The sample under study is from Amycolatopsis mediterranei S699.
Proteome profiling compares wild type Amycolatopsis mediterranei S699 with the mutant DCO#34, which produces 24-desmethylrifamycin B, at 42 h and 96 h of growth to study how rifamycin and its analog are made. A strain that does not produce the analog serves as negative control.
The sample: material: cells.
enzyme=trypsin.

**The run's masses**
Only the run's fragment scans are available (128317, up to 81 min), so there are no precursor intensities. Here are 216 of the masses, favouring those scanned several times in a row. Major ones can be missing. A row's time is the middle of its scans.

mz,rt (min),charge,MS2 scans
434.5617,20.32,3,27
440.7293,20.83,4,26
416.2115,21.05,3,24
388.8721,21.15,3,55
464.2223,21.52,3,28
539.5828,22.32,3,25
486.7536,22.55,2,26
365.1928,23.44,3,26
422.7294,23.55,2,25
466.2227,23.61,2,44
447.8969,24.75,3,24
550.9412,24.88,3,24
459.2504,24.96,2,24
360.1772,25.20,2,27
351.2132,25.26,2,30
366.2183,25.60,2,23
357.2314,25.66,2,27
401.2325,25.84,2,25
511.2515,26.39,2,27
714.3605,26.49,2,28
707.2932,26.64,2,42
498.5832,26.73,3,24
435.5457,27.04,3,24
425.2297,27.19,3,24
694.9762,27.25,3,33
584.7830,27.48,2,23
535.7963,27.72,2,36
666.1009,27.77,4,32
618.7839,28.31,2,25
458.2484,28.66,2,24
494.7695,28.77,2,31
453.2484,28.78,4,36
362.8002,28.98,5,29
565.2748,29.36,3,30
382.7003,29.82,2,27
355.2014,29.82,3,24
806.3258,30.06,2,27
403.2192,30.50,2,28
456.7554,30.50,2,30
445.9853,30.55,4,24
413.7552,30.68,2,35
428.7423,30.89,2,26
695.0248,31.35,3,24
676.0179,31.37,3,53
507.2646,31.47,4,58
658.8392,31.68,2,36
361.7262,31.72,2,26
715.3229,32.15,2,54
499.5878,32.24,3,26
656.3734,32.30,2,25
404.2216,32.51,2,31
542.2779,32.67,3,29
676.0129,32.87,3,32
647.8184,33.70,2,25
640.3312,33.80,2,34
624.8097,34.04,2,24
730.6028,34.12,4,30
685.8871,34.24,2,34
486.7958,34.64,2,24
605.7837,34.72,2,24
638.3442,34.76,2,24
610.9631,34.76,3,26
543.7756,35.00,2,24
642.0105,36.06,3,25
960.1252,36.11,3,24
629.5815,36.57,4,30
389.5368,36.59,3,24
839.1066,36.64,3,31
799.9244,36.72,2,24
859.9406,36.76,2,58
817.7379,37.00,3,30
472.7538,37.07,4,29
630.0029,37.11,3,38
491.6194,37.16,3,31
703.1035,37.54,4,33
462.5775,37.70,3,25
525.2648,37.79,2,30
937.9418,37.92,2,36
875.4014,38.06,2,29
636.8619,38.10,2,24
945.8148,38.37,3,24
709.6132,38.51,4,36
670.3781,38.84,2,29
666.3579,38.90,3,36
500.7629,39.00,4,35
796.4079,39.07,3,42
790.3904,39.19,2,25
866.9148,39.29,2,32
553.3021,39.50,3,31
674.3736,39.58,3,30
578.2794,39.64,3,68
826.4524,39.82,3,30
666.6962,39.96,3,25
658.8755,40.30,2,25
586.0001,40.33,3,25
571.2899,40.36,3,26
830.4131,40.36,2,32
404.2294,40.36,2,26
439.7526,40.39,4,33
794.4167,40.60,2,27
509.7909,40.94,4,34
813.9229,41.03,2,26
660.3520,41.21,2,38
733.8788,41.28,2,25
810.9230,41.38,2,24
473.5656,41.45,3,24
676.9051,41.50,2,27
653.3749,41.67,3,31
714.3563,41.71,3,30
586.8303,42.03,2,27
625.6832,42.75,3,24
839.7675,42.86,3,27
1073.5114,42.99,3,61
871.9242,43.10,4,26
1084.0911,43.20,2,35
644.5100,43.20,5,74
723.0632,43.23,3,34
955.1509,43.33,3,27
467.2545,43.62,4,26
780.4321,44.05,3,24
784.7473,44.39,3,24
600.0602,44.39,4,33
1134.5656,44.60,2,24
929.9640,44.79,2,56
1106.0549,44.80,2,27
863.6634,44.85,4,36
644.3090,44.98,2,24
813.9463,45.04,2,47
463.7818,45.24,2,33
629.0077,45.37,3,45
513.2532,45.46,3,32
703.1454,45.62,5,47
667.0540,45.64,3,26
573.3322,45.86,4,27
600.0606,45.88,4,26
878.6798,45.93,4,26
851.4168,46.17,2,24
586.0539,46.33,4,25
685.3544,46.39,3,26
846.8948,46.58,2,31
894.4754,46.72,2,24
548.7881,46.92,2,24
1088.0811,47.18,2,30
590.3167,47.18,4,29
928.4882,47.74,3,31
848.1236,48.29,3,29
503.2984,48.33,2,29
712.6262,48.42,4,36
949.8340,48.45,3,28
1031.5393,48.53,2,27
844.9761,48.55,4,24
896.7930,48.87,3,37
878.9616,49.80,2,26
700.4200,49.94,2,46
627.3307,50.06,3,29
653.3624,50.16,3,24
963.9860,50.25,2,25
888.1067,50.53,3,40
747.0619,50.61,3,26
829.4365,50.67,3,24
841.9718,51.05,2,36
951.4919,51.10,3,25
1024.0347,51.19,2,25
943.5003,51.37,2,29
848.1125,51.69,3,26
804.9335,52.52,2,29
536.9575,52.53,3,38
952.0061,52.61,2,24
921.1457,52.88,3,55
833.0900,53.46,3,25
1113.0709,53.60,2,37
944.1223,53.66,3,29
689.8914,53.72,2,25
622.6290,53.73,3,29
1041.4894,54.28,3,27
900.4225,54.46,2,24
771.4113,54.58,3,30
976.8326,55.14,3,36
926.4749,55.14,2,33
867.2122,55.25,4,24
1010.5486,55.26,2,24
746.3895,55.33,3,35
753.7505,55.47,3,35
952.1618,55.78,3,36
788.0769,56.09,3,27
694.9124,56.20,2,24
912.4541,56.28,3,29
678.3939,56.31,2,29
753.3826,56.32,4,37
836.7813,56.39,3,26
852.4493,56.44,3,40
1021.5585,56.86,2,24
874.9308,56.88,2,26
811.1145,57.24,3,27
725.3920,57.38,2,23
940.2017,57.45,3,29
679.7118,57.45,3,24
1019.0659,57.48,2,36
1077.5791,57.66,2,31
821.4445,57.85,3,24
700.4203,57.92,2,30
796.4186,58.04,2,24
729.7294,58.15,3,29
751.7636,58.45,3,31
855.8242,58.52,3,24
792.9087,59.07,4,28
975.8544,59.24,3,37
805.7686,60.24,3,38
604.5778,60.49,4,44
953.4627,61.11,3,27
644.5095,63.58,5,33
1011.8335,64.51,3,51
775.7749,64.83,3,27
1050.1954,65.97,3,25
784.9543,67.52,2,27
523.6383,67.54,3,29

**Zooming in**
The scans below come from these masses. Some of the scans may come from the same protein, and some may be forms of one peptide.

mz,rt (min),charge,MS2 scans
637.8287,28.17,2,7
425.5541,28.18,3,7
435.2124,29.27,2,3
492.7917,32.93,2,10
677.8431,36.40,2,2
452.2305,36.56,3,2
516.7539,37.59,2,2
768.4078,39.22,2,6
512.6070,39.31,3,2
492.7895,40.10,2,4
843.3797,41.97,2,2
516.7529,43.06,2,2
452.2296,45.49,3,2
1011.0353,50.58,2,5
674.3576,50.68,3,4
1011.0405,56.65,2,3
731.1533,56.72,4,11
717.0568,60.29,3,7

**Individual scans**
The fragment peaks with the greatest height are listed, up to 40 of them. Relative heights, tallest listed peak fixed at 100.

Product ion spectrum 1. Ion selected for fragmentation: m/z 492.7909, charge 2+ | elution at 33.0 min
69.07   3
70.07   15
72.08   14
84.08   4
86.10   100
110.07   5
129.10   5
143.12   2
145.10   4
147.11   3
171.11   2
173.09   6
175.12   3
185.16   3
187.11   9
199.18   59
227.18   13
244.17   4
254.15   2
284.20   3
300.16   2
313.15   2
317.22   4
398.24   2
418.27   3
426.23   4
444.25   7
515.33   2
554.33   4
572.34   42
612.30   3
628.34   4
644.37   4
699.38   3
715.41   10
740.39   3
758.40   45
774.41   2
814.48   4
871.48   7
Best hit: IIGEPGTGLK - 0.99
Protein: Acyl-CoA dehydrogenase (RAM_05075, A0A9R0NRW4)
Peak labels: 70.07 [immonium P], 84.08 [immonium K-NH3], 86.10 [immonium L/I], 129.10 [y1-H2O], 143.12 [internal IG-CO], 147.11 [y1], 171.11 [internal IG], 199.18 [a2], 227.18 [b2], 284.20 [b3], 300.16 [internal IGE], 313.15 [internal PGTG], 317.22 [y3], 418.27 [y4], 426.23 [internal PGTGL], 554.33 [y6-H2O], 572.34 [y6], 740.39 [y8-H2O], 758.40 [y8], 871.48 [y9]

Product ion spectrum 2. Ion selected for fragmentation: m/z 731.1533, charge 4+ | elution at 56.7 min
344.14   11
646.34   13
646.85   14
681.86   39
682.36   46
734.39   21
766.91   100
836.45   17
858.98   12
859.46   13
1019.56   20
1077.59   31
Best hit: TLDHTRPTIGAQALGIAQGALDAAVAYVK - 0.90
Protein: Acyl-CoA dehydrogenase (RAM_05075, A0A9R0NRW4)
Peak labels: 646.34 [b12 2+], 646.85 [b12 2+ 13C], 681.86 [b13 2+], 682.36 [b13 2+ 13C], 734.39 [b22 3+], 766.91 [b15 2+], 836.45 [y8], 1077.59 [y11]

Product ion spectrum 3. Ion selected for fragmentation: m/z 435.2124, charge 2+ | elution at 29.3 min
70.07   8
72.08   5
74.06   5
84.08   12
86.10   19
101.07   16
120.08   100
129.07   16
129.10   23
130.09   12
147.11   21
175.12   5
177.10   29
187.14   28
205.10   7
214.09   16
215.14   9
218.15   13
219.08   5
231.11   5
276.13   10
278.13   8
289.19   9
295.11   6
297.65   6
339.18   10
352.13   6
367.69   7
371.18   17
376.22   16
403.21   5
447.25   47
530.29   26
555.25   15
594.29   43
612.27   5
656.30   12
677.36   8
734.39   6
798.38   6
Best hit: AGFM[+15.9949]ASAAK - 0.99
Protein: Acyl-CoA dehydrogenase (RAM_05075, A0A9R0NRW4)
Peak labels: 84.08 [immonium K-NH3], 101.07 [a2], 120.08 [immonium F], 129.07 [b2], 129.10 [y1-H2O], 130.09 [y1-NH3], 147.11 [y1], 177.10 [internal GF-CO], 205.10 [internal GF], 218.15 [y2], 219.08 [internal M[+15.9949]A], 276.13 [b3], 289.19 [y3], 295.11 [internal FM[+15.9949]], 297.65 [y6 2+], 339.18 [y7-CH4SO 2+], 352.13 [internal GFM[+15.9949]], 371.18 [y7 2+], 376.22 [y4], 403.21 [precursor-CH4SO 2+], 447.25 [y5], 530.29 [y6-CH4SO], 594.29 [y6], 677.36 [y7-CH4SO], 734.39 [y8-CH4SO], 798.38 [y8]

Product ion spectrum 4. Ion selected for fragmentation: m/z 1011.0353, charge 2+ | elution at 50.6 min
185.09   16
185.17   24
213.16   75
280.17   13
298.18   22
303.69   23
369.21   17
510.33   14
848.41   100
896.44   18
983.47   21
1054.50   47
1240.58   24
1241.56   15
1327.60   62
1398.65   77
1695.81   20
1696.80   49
Best hit: LVLPSIASGEASASYALSER - 0.90
Protein: Acyl-CoA dehydrogenase (RAM_05075, A0A9R0NRW4)
Peak labels: 185.09 [internal PS], 185.17 [a2], 213.16 [b2], 298.18 [internal LPS], 369.21 [internal PSIA], 510.33 [b5], 848.41 [y17 2+], 896.44 [y8], 983.47 [y9], 1054.50 [y10], 1240.58 [y12], 1327.60 [y13], 1398.65 [y14], 1695.81 [y17]

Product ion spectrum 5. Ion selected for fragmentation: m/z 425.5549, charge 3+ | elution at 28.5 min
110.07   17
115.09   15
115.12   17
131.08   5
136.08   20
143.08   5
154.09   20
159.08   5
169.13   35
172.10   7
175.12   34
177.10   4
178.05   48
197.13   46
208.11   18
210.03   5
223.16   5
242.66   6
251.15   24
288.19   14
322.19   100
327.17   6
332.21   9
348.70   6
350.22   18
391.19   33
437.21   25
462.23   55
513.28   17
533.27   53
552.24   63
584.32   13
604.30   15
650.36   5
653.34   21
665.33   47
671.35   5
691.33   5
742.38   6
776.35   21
Best hit: HLVYASAAASER - 0.99
Protein: Acyl-CoA dehydrogenase (RAM_05075, A0A9R0NRW4)
Peak labels: 110.07 [immonium H], 115.09 [internal AA-CO], 131.08 [internal AS-CO], 136.08 [immonium Y], 143.08 [internal AA], 159.08 [internal AS], 175.12 [y1], 223.16 [a2], 251.15 [b2], 327.17 [b6-H2O 2+], 332.21 [b3-H2O], 350.22 [b3], 391.19 [y3], 462.23 [y4], 513.28 [b4], 533.27 [y5], 584.32 [b5], 604.30 [y6], 653.34 [b6-H2O], 671.35 [b6], 691.33 [y7], 742.38 [b7]

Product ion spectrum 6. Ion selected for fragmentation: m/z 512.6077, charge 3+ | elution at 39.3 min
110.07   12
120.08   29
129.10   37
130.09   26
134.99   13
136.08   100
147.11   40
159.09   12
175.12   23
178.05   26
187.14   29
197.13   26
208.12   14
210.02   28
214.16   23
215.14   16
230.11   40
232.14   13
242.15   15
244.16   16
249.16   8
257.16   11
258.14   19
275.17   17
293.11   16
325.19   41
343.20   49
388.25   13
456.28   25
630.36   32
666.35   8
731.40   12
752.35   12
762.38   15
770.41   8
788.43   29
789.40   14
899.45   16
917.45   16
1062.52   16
Best hit: ITQIYEGTNQIQK - 0.99
Protein: Acyl-CoA dehydrogenase (RAM_05075, A0A9R0NRW4)
Peak labels: 129.10 [y1-H2O], 130.09 [y1-NH3], 136.08 [immonium Y], 147.11 [y1], 187.14 [a2], 197.13 [b2-H2O], 214.16 [internal QI-CO], 215.14 [b2], 230.11 [internal TQ], 242.15 [internal QI], 257.16 [y2-H2O], 258.14 [y2-NH3], 275.17 [y2], 293.11 [internal YE], 325.19 [b3-H2O], 343.20 [b3], 388.25 [y3], 456.28 [b4], 630.36 [y5], 731.40 [y6], 770.41 [y7-H2O], 788.43 [y7], 1062.52 [y9-H2O]

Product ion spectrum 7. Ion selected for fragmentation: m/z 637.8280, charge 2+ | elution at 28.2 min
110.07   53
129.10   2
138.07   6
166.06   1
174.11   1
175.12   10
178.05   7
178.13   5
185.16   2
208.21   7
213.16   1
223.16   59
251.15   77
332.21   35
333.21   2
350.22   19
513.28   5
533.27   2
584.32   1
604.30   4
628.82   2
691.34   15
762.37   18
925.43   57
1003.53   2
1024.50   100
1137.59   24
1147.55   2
Same neutral mass as scan 5, at another charge and at about the same time. Shared peaks include scan 5's b2, b3, b4, b5, y1, y5, y6 and y7.
Best hit: HLVYASAAASER - 0.99
Protein: Acyl-CoA dehydrogenase (RAM_05075, A0A9R0NRW4)
Peak labels: 110.07 [immonium H], 175.12 [y1], 185.16 [internal LV-CO], 213.16 [internal LV], 223.16 [a2], 251.15 [b2], 332.21 [b3-H2O], 350.22 [b3], 513.28 [b4], 533.27 [y5], 584.32 [b5], 604.30 [y6], 628.82 [precursor-H2O 2+], 691.34 [y7], 762.37 [y8], 925.43 [y9], 1024.50 [y10], 1137.59 [y11]

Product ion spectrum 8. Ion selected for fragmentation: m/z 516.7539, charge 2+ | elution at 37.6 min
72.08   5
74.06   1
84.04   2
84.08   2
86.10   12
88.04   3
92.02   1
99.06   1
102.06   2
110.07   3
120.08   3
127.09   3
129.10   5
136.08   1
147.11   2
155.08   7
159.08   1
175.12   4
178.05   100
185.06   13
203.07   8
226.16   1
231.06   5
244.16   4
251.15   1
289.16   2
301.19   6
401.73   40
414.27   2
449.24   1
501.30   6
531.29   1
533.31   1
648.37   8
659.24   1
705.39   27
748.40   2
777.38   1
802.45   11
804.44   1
Best hit: DDPGFSLGPK - 0.99
Protein: Acyl-CoA dehydrogenase (RAM_05075, A0A9R0NRW4)
Peak labels: 84.08 [immonium K-NH3], 86.10 [immonium L/I], 88.04 [a1], 120.08 [immonium F], 127.09 [internal PG-CO], 129.10 [y1-H2O], 147.11 [y1], 155.08 [internal PG], 203.07 [a2], 226.16 [y2-H2O], 231.06 [b2], 244.16 [y2], 301.19 [y3], 401.73 [y8 2+], 414.27 [y4], 501.30 [y5], 648.37 [y6], 705.39 [y7], 802.45 [y8]

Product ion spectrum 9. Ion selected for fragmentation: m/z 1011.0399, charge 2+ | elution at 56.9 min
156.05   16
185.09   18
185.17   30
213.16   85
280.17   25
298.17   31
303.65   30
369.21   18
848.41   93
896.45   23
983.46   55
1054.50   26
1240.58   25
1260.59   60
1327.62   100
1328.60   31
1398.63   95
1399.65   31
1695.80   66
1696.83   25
The same precursor as scan 4, but 6 min later. Recurring here: that scan's y8, y9, y10, y12, y13, y14, y17 and y17 2+.
Best hit: LVLPSIASGEASASYALSER - 0.90
Protein: Acyl-CoA dehydrogenase (RAM_05075, A0A9R0NRW4)
Peak labels: 185.09 [internal PS], 185.17 [a2], 213.16 [b2], 280.17 [internal LPS-H2O], 298.17 [internal LPS], 369.21 [internal PSIA], 848.41 [y17 2+], 896.45 [y8], 983.46 [y9], 1054.50 [y10], 1240.58 [y12], 1327.62 [y13], 1398.63 [y14], 1695.80 [y17]

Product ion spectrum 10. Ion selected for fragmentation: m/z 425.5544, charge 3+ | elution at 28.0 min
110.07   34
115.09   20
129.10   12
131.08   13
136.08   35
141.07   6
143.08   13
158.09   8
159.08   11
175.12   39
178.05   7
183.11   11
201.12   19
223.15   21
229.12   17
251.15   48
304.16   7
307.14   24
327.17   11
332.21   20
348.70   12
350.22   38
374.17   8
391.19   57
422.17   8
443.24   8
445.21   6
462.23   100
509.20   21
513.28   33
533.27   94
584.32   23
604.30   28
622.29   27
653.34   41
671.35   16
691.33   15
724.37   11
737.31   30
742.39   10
The same neutral mass as scan 7, at another charge and at about the same time. The peaks in common include that scan's b2, b3, b4, b5, y1, y5, y6 and y7.
Best hit: HLVYASAAASER - 0.99
Protein: Acyl-CoA dehydrogenase (RAM_05075, A0A9R0NRW4)
Peak labels: 110.07 [immonium H], 115.09 [internal AA-CO], 131.08 [internal AS-CO], 136.08 [immonium Y], 141.07 [internal AS-H2O], 143.08 [internal AA], 158.09 [y1-NH3], 159.08 [internal AS], 175.12 [y1], 223.15 [a2], 251.15 [b2], 304.16 [y2], 327.17 [b6-H2O 2+], 332.21 [b3-H2O], 350.22 [b3], 374.17 [y3-NH3], 391.19 [y3], 445.21 [y4-NH3], 462.23 [y4], 513.28 [b4], 533.27 [y5], 584.32 [b5], 604.30 [y6], 653.34 [b6-H2O], 671.35 [b6], 691.33 [y7], 724.37 [b7-H2O], 742.39 [b7]

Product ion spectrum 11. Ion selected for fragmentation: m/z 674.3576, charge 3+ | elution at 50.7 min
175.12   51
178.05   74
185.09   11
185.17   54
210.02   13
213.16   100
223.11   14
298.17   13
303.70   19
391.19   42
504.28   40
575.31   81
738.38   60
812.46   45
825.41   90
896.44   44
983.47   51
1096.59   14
The same neutral mass as scan 4, in a different charge state and at about the same time. The peaks in common include that scan's b2, y8 and y9.
Best hit: LVLPSIASGEASASYALSER - 0.90
Protein: Acyl-CoA dehydrogenase (RAM_05075, A0A9R0NRW4)
Peak labels: 175.12 [y1], 185.09 [internal PS], 185.17 [a2], 213.16 [b2], 298.17 [internal LPS], 391.19 [y3], 504.28 [y4], 575.31 [y5], 738.38 [y6], 825.41 [y7], 896.44 [y8], 983.47 [y9]

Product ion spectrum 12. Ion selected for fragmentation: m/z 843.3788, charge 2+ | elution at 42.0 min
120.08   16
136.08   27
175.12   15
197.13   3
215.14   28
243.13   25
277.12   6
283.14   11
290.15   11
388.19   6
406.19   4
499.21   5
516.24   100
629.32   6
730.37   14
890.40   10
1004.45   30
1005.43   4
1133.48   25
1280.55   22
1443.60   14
Best hit: EIYFENC[+57.0215]TIPEDR - 0.99
Protein: Acyl-CoA dehydrogenase (RAM_05075, A0A9R0NRW4)
Peak labels: 120.08 [immonium F], 136.08 [immonium Y], 175.12 [y1], 215.14 [a2], 243.13 [b2], 277.12 [internal FE], 290.15 [y2], 388.19 [b3-H2O], 406.19 [b3], 499.21 [y4-NH3], 516.24 [y4], 629.32 [y5], 730.37 [y6], 890.40 [y7], 1004.45 [y8], 1133.48 [y9], 1280.55 [y10], 1443.60 [y11]

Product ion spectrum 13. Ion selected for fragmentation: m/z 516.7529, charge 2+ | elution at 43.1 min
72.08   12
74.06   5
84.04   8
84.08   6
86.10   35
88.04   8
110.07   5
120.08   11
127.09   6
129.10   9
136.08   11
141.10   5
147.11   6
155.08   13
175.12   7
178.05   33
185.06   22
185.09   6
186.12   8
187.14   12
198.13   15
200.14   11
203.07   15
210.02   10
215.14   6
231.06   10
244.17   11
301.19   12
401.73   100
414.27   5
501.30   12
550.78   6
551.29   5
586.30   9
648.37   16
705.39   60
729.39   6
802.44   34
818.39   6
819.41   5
Same precursor as scan 8, but 5 min later. The peaks in common include scan 8's y2, y3, y4, y5, y6, y7, y8 and y8 2+.
Best hit: DDPGFSLGPK - 0.99
Protein: Acyl-CoA dehydrogenase (RAM_05075, A0A9R0NRW4)
Peak labels: 84.08 [immonium K-NH3], 86.10 [immonium L/I], 88.04 [a1], 120.08 [immonium F], 127.09 [internal PG-CO], 129.10 [y1-H2O], 147.11 [y1], 155.08 [internal PG], 203.07 [a2], 231.06 [b2], 244.17 [y2], 301.19 [y3], 401.73 [y8 2+], 414.27 [y4], 501.30 [y5], 648.37 [y6], 705.39 [y7], 802.44 [y8]

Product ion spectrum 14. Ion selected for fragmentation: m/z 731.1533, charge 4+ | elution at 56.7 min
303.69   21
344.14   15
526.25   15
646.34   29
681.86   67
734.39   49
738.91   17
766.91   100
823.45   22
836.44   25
Same precursor as scan 2 and at about the same time. Recurring here: scan 2's b12 2+, b13 2+, b15 2+, b22 3+ and y8.
Best hit: TLDHTRPTIGAQALGIAQGALDAAVAYVK - 0.60; another sequence or form - 0.40
Protein: Acyl-CoA dehydrogenase (RAM_05075, A0A9R0NRW4), if the peptide is right
Peak labels: 646.34 [b12 2+], 681.86 [b13 2+], 734.39 [b22 3+], 766.91 [b15 2+], 823.45 [b16 2+], 836.44 [y8]

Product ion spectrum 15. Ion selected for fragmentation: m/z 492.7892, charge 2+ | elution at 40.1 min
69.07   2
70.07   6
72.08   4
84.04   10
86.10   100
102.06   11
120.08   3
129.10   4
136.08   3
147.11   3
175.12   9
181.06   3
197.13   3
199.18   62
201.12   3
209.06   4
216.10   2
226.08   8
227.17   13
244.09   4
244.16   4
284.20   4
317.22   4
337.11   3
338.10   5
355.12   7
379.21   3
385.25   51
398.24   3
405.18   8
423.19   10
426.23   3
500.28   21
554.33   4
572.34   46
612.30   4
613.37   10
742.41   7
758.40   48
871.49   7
Same precursor as scan 1, but 7 min later. The peaks in common include that scan's b2, b3, y1, y3, y6, y8 and y9.
Best hit: IIGEPGTGLK - 0.99
Protein: Acyl-CoA dehydrogenase (RAM_05075, A0A9R0NRW4)
Peak labels: 70.07 [immonium P], 84.04 [immonium E-H2O], 86.10 [immonium L/I], 102.06 [immonium E], 129.10 [y1-H2O], 147.11 [y1], 199.18 [a2], 216.10 [internal GTG], 227.17 [b2], 284.20 [b3], 317.22 [y3], 426.23 [internal PGTGL], 554.33 [y6-H2O], 572.34 [y6], 758.40 [y8], 871.49 [y9]
Likely interfering peptide: ENEIDPLR/2 at m/z 493.25, with 175.12 [y1], 244.09 [b2], 385.25 [y3], 500.28 [y4], 613.37 [y5], 742.41 [y6]

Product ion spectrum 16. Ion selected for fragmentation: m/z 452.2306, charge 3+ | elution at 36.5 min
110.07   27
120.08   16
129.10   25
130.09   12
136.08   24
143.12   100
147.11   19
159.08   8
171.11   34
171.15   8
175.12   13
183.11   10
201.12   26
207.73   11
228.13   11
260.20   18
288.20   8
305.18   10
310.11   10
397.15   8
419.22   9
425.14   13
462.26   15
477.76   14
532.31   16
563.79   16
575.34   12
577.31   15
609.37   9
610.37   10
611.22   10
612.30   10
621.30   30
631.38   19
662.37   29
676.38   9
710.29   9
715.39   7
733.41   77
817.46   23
Best hit: LDGDHWVLNGTK - 0.99
Protein: Acyl-CoA dehydrogenase (RAM_05075, A0A9R0NRW4)
Peak labels: 110.07 [immonium H], 129.10 [y1-H2O], 130.09 [y1-NH3], 147.11 [y1], 201.12 [a2], 305.18 [y3], 310.11 [internal GDH], 419.22 [y4], 425.14 [internal DGDH], 477.76 [y8 2+], 532.31 [y5], 563.79 [y10 2+], 621.30 [y11 2+], 631.38 [y6], 817.46 [y7]
Likely interfering peptide: GIASISDLK/2 at m/z 452.26, with 171.11 [b2], 260.20 [y2], 462.26 [y4], 575.34 [y5], 662.37 [y6], 733.41 [y7]

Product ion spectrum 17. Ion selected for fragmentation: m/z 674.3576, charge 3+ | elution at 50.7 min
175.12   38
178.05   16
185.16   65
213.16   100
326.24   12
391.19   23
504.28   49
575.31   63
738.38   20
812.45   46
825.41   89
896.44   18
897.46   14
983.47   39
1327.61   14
The same precursor as scan 11 and at about the same time. Shared peaks include scan 11's y1, y3, y4, y5, y6, y7, y8 and y9.
Best hit: LVLPSIASGEASASYALSER - 0.99
Protein: Acyl-CoA dehydrogenase (RAM_05075, A0A9R0NRW4)
Peak labels: 175.12 [y1], 185.16 [a2], 213.16 [b2], 326.24 [b3], 391.19 [y3], 504.28 [y4], 575.31 [y5], 738.38 [y6], 825.41 [y7], 896.44 [y8], 983.47 [y9], 1327.61 [y13]

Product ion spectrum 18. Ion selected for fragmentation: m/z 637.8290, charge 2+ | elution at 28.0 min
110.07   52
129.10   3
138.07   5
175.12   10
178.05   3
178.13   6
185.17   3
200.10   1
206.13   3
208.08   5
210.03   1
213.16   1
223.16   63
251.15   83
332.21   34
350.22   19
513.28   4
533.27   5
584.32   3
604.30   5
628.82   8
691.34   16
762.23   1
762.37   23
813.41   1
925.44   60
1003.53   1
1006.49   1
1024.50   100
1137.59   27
Same neutral mass as scan 5, in a different charge state. Shared peaks include that scan's b2, b3, b4, b5, y1, y5, y6 and y7.
Best hit: HLVYASAAASER - 0.99
Protein: Acyl-CoA dehydrogenase (RAM_05075, A0A9R0NRW4)
Peak labels: 110.07 [immonium H], 175.12 [y1], 185.17 [internal LV-CO], 213.16 [internal LV], 223.16 [a2], 251.15 [b2], 332.21 [b3-H2O], 350.22 [b3], 513.28 [b4], 533.27 [y5], 584.32 [b5], 604.30 [y6], 628.82 [precursor-H2O 2+], 691.34 [y7], 762.37 [y8], 925.44 [y9], 1006.49 [y10-H2O], 1024.50 [y10], 1137.59 [y11]

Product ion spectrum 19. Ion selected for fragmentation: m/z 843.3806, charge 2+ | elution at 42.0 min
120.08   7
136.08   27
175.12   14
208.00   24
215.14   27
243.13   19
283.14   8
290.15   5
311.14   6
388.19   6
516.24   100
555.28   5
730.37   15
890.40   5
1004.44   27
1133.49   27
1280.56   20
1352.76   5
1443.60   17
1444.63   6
The same precursor as scan 12 and at about the same time. Shared peaks include scan 12's y2, y4, y6, y7, y8, y9, y10 and y11.
Best hit: EIYFENC[+57.0215]TIPEDR - 0.99
Protein: Acyl-CoA dehydrogenase (RAM_05075, A0A9R0NRW4)
Peak labels: 120.08 [immonium F], 136.08 [immonium Y], 175.12 [y1], 215.14 [a2], 243.13 [b2], 283.14 [internal YF-CO], 290.15 [y2], 311.14 [internal YF], 388.19 [b3-H2O], 516.24 [y4], 730.37 [y6], 890.40 [y7], 1004.44 [y8], 1133.49 [y9], 1280.56 [y10], 1443.60 [y11]

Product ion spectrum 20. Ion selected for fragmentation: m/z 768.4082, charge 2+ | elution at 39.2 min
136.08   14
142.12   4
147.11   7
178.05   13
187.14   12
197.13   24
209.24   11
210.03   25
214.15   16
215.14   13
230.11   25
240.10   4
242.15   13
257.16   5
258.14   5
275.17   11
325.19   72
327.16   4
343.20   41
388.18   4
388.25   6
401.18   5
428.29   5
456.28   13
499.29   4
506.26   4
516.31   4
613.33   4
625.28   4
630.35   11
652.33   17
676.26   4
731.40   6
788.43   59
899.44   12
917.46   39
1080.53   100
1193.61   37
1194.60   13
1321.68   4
The same neutral mass as scan 6, at another charge and at about the same time. The peaks in common include that scan's b3, b4, y1, y2, y3, y5, y6 and y7.
Best hit: ITQIYEGTNQIQK - 0.99
Protein: Acyl-CoA dehydrogenase (RAM_05075, A0A9R0NRW4)
Peak labels: 136.08 [immonium Y], 147.11 [y1], 187.14 [a2], 197.13 [b2-H2O], 214.15 [internal QI-CO], 215.14 [b2], 230.11 [internal TQ], 242.15 [internal QI], 257.16 [y2-H2O], 258.14 [y2-NH3], 275.17 [y2], 325.19 [b3-H2O], 343.20 [b3], 388.25 [y3], 401.18 [internal GTNQ], 428.29 [a4], 456.28 [b4], 499.29 [y4-NH3], 506.26 [internal TQIY], 516.31 [y4], 613.33 [y5-NH3], 630.35 [y5], 652.33 [y11-H2O 2+], 731.40 [y6], 788.43 [y7], 917.46 [y8], 1080.53 [y9], 1193.61 [y10], 1321.68 [y11]

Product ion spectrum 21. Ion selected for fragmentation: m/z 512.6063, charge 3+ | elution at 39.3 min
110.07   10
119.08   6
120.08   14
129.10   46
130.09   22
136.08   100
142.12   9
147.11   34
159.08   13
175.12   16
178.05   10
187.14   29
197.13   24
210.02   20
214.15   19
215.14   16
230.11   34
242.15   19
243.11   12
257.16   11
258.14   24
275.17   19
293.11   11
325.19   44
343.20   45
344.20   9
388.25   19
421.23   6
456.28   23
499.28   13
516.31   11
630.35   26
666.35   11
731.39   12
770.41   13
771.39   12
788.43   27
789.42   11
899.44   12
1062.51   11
The same precursor as scan 6 and at about the same time. Shared peaks include that scan's b3, b4, y1, y2, y3, y5, y6 and y7.
Best hit: ITQIYEGTNQIQK - 0.99
Protein: Acyl-CoA dehydrogenase (RAM_05075, A0A9R0NRW4)
Peak labels: 129.10 [y1-H2O], 130.09 [y1-NH3], 136.08 [immonium Y], 147.11 [y1], 159.08 [internal GT], 187.14 [a2], 197.13 [b2-H2O], 214.15 [internal QI-CO], 215.14 [b2], 230.11 [internal TQ], 242.15 [internal QI], 243.11 [internal NQ], 257.16 [y2-H2O], 258.14 [y2-NH3], 275.17 [y2], 293.11 [internal YE], 325.19 [b3-H2O], 343.20 [b3], 388.25 [y3], 456.28 [b4], 499.28 [y4-NH3], 516.31 [y4], 630.35 [y5], 731.39 [y6], 770.41 [y7-H2O], 771.39 [y7-NH3], 788.43 [y7], 899.44 [y8-H2O], 1062.51 [y9-H2O]

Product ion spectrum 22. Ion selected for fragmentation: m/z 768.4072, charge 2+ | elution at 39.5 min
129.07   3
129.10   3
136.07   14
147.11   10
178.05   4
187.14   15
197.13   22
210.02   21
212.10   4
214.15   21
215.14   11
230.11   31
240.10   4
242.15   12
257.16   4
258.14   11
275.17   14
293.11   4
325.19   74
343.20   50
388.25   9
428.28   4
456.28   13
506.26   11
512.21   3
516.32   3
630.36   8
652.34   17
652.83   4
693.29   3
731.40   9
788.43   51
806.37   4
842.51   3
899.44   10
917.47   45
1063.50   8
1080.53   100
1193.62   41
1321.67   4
Same neutral mass as scan 6, at another charge and at about the same time. The peaks in common include scan 6's b3, b4, y1, y2, y3, y5, y6 and y7.
Best hit: ITQIYEGTNQIQK - 0.99
Protein: Acyl-CoA dehydrogenase (RAM_05075, A0A9R0NRW4)
Peak labels: 129.10 [y1-H2O], 136.07 [immonium Y], 147.11 [y1], 187.14 [a2], 197.13 [b2-H2O], 212.10 [internal TQ-H2O], 214.15 [internal QI-CO], 215.14 [b2], 230.11 [internal TQ], 242.15 [internal QI], 257.16 [y2-H2O], 258.14 [y2-NH3], 275.17 [y2], 293.11 [internal YE], 325.19 [b3-H2O], 343.20 [b3], 388.25 [y3], 428.28 [a4], 456.28 [b4], 506.26 [internal TQIY], 516.32 [y4], 630.36 [y5], 652.34 [y11-H2O 2+], 652.83 [y11-NH3 2+], 731.40 [y6], 788.43 [y7], 917.47 [y8], 1063.50 [y9-NH3], 1080.53 [y9], 1193.62 [y10], 1321.67 [y11]

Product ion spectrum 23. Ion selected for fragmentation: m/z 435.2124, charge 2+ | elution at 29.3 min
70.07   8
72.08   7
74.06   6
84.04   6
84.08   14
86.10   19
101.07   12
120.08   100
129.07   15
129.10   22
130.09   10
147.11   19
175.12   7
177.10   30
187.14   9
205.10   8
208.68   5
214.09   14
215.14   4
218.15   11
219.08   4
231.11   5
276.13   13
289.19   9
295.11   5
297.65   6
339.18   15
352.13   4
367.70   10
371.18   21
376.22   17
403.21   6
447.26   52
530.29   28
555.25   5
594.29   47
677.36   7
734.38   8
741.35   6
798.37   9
The same precursor as scan 3 and at about the same time. Shared peaks include scan 3's y2, y3, y4, y5, y6, y6 2+, y7 2+ and y8.
Best hit: AGFM[+15.9949]ASAAK - 0.99
Protein: Acyl-CoA dehydrogenase (RAM_05075, A0A9R0NRW4)
Peak labels: 84.08 [immonium K-NH3], 101.07 [a2], 120.08 [immonium F], 129.07 [b2], 129.10 [y1-H2O], 130.09 [y1-NH3], 147.11 [y1], 177.10 [internal GF-CO], 205.10 [internal GF], 218.15 [y2], 219.08 [internal M[+15.9949]A], 276.13 [b3], 289.19 [y3], 295.11 [internal FM[+15.9949]], 297.65 [y6 2+], 339.18 [y7-CH4SO 2+], 352.13 [internal GFM[+15.9949]], 371.18 [y7 2+], 376.22 [y4], 403.21 [precursor-CH4SO 2+], 447.26 [y5], 530.29 [y6-CH4SO], 594.29 [y6], 677.36 [y7-CH4SO], 734.38 [y8-CH4SO], 741.35 [y7], 798.37 [y8]

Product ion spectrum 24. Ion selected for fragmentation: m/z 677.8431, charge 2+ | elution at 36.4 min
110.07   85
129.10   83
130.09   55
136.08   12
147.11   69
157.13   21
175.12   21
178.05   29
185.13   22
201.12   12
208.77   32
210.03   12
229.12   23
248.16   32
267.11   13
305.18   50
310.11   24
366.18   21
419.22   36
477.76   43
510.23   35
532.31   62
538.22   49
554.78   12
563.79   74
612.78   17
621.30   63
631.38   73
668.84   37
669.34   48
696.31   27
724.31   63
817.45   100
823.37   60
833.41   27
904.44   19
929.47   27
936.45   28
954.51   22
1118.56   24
The same neutral mass as scan 16, in a different charge state and at about the same time. Shared peaks include scan 16's y3, y4, y5, y6, y7, y8 2+, y10 2+ and y11 2+.
Best hit: LDGDHWVLNGTK - 0.99
Protein: Acyl-CoA dehydrogenase (RAM_05075, A0A9R0NRW4)
Peak labels: 110.07 [immonium H], 129.10 [y1-H2O], 130.09 [y1-NH3], 147.11 [y1], 201.12 [a2], 229.12 [b2], 248.16 [y2], 305.18 [y3], 310.11 [internal GDH], 419.22 [y4], 477.76 [y8 2+], 510.23 [a5], 532.31 [y5], 538.22 [b5], 554.78 [y10-H2O 2+], 563.79 [y10 2+], 621.30 [y11 2+], 631.38 [y6], 668.84 [precursor-H2O 2+], 696.31 [a6], 724.31 [b6], 817.45 [y7], 823.37 [b7], 936.45 [b8], 954.51 [y8]

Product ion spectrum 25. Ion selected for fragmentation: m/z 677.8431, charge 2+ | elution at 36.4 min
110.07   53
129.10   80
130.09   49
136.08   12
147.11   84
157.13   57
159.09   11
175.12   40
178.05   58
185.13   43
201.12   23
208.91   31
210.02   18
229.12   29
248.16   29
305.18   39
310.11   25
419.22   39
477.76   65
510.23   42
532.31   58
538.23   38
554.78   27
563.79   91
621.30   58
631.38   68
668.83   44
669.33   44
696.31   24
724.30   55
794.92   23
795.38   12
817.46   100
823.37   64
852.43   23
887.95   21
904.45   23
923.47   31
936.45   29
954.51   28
The same precursor as scan 24 and at about the same time. The peaks in common include scan 24's y4, y5, y6, y7, y8, y8 2+, y10 2+ and y11 2+.
Best hit: LDGDHWVLNGTK - 0.99
Protein: Acyl-CoA dehydrogenase (RAM_05075, A0A9R0NRW4)
Peak labels: 110.07 [immonium H], 129.10 [y1-H2O], 130.09 [y1-NH3], 147.11 [y1], 159.09 [immonium W], 201.12 [a2], 229.12 [b2], 248.16 [y2], 305.18 [y3], 310.11 [internal GDH], 419.22 [y4], 477.76 [y8 2+], 510.23 [a5], 532.31 [y5], 538.23 [b5], 554.78 [y10-H2O 2+], 563.79 [y10 2+], 621.30 [y11 2+], 631.38 [y6], 668.83 [precursor-H2O 2+], 669.33 [precursor-NH3 2+], 696.31 [a6], 724.30 [b6], 795.38 [a7], 817.46 [y7], 823.37 [b7], 936.45 [b8], 954.51 [y8]

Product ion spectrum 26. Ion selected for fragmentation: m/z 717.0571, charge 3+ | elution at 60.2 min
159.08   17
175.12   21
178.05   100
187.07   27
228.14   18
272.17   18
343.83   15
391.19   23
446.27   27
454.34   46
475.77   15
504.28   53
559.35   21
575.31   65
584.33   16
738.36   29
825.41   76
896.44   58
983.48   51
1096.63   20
Against scan 11, this peptide measures about 128.10 Da heavier. The peaks in common include scan 11's y1, y3, y4, y5, y7, y8 and y9.
Best hit: KLVLPSIASGEASASYALSER - 0.90
Protein: Acyl-CoA dehydrogenase (RAM_05075, A0A9R0NRW4)
Peak labels: 159.08 [internal AS], 175.12 [y1], 187.07 [internal GE], 391.19 [y3], 454.34 [b4], 504.28 [y4], 575.31 [y5], 825.41 [y7], 896.44 [y8], 983.48 [y9]

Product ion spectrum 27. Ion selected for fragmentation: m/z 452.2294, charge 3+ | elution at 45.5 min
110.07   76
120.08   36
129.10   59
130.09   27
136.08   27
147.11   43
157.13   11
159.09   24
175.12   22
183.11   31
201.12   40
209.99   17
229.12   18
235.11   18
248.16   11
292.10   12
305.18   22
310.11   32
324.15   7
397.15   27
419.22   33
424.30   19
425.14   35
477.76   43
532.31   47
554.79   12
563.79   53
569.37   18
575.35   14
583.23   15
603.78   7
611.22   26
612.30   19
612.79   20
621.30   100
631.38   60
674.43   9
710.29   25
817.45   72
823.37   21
Same precursor as scan 16, but 9 min later. Shared peaks include scan 16's y3, y4, y5, y6, y7, y8 2+, y10 2+ and y11 2+.
Best hit: LDGDHWVLNGTK - 0.99
Protein: Acyl-CoA dehydrogenase (RAM_05075, A0A9R0NRW4)
Peak labels: 110.07 [immonium H], 129.10 [y1-H2O], 130.09 [y1-NH3], 147.11 [y1], 159.09 [immonium W], 201.12 [a2], 229.12 [b2], 248.16 [y2], 305.18 [y3], 310.11 [internal GDH], 324.15 [internal HW], 419.22 [y4], 425.14 [internal DGDH], 477.76 [y8 2+], 532.31 [y5], 563.79 [y10 2+], 612.79 [y11-NH3 2+], 621.30 [y11 2+], 631.38 [y6], 817.45 [y7], 823.37 [b7]

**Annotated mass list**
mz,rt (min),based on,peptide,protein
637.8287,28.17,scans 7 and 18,HLVYASAAASER,Acyl-CoA dehydrogenase (A0A9R0NRW4)
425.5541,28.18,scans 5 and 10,HLVYASAAASER,Acyl-CoA dehydrogenase (A0A9R0NRW4)
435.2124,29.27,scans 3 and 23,AGFM[+15.9949]ASAAK,Acyl-CoA dehydrogenase (A0A9R0NRW4)
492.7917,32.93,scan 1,IIGEPGTGLK,Acyl-CoA dehydrogenase (A0A9R0NRW4)
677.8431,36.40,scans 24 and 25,LDGDHWVLNGTK,Acyl-CoA dehydrogenase (A0A9R0NRW4)
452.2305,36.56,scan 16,LDGDHWVLNGTK,Acyl-CoA dehydrogenase (A0A9R0NRW4)
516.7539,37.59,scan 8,DDPGFSLGPK,Acyl-CoA dehydrogenase (A0A9R0NRW4)
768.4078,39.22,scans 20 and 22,ITQIYEGTNQIQK,Acyl-CoA dehydrogenase (A0A9R0NRW4)
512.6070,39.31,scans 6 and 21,ITQIYEGTNQIQK,Acyl-CoA dehydrogenase (A0A9R0NRW4)
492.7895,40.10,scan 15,IIGEPGTGLK,Acyl-CoA dehydrogenase (A0A9R0NRW4)
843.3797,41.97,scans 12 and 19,EIYFENC[+57.0215]TIPEDR,Acyl-CoA dehydrogenase (A0A9R0NRW4)
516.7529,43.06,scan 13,DDPGFSLGPK,Acyl-CoA dehydrogenase (A0A9R0NRW4)
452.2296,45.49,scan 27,LDGDHWVLNGTK,Acyl-CoA dehydrogenase (A0A9R0NRW4)
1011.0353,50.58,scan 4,LVLPSIASGEASASYALSER,Acyl-CoA dehydrogenase (A0A9R0NRW4)
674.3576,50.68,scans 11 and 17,LVLPSIASGEASASYALSER,Acyl-CoA dehydrogenase (A0A9R0NRW4)
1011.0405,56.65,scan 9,LVLPSIASGEASASYALSER,Acyl-CoA dehydrogenase (A0A9R0NRW4)
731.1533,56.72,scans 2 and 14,TLDHTRPTIGAQALGIAQGALDAAVAYVK,Acyl-CoA dehydrogenase (A0A9R0NRW4)
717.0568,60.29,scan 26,KLVLPSIASGEASASYALSER,Acyl-CoA dehydrogenase (A0A9R0NRW4)

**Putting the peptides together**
- Scans 1, 2, 3, 4, 5, 6, 7, 8, 9, 10, 11, 12, 13, 15, 16, 17, 18, 19, 20, 21, 22, 23, 24, 25, 26 and 27: 10 peptides of Acyl-CoA dehydrogenase (RAM_05075, A0A9R0NRW4). These scans cover residues 110-130, 145-156, 193-202, 215-237, 242-270, 301-312, 317-325 and 363-375 of its 385 residues. Scan 14 may belong here too.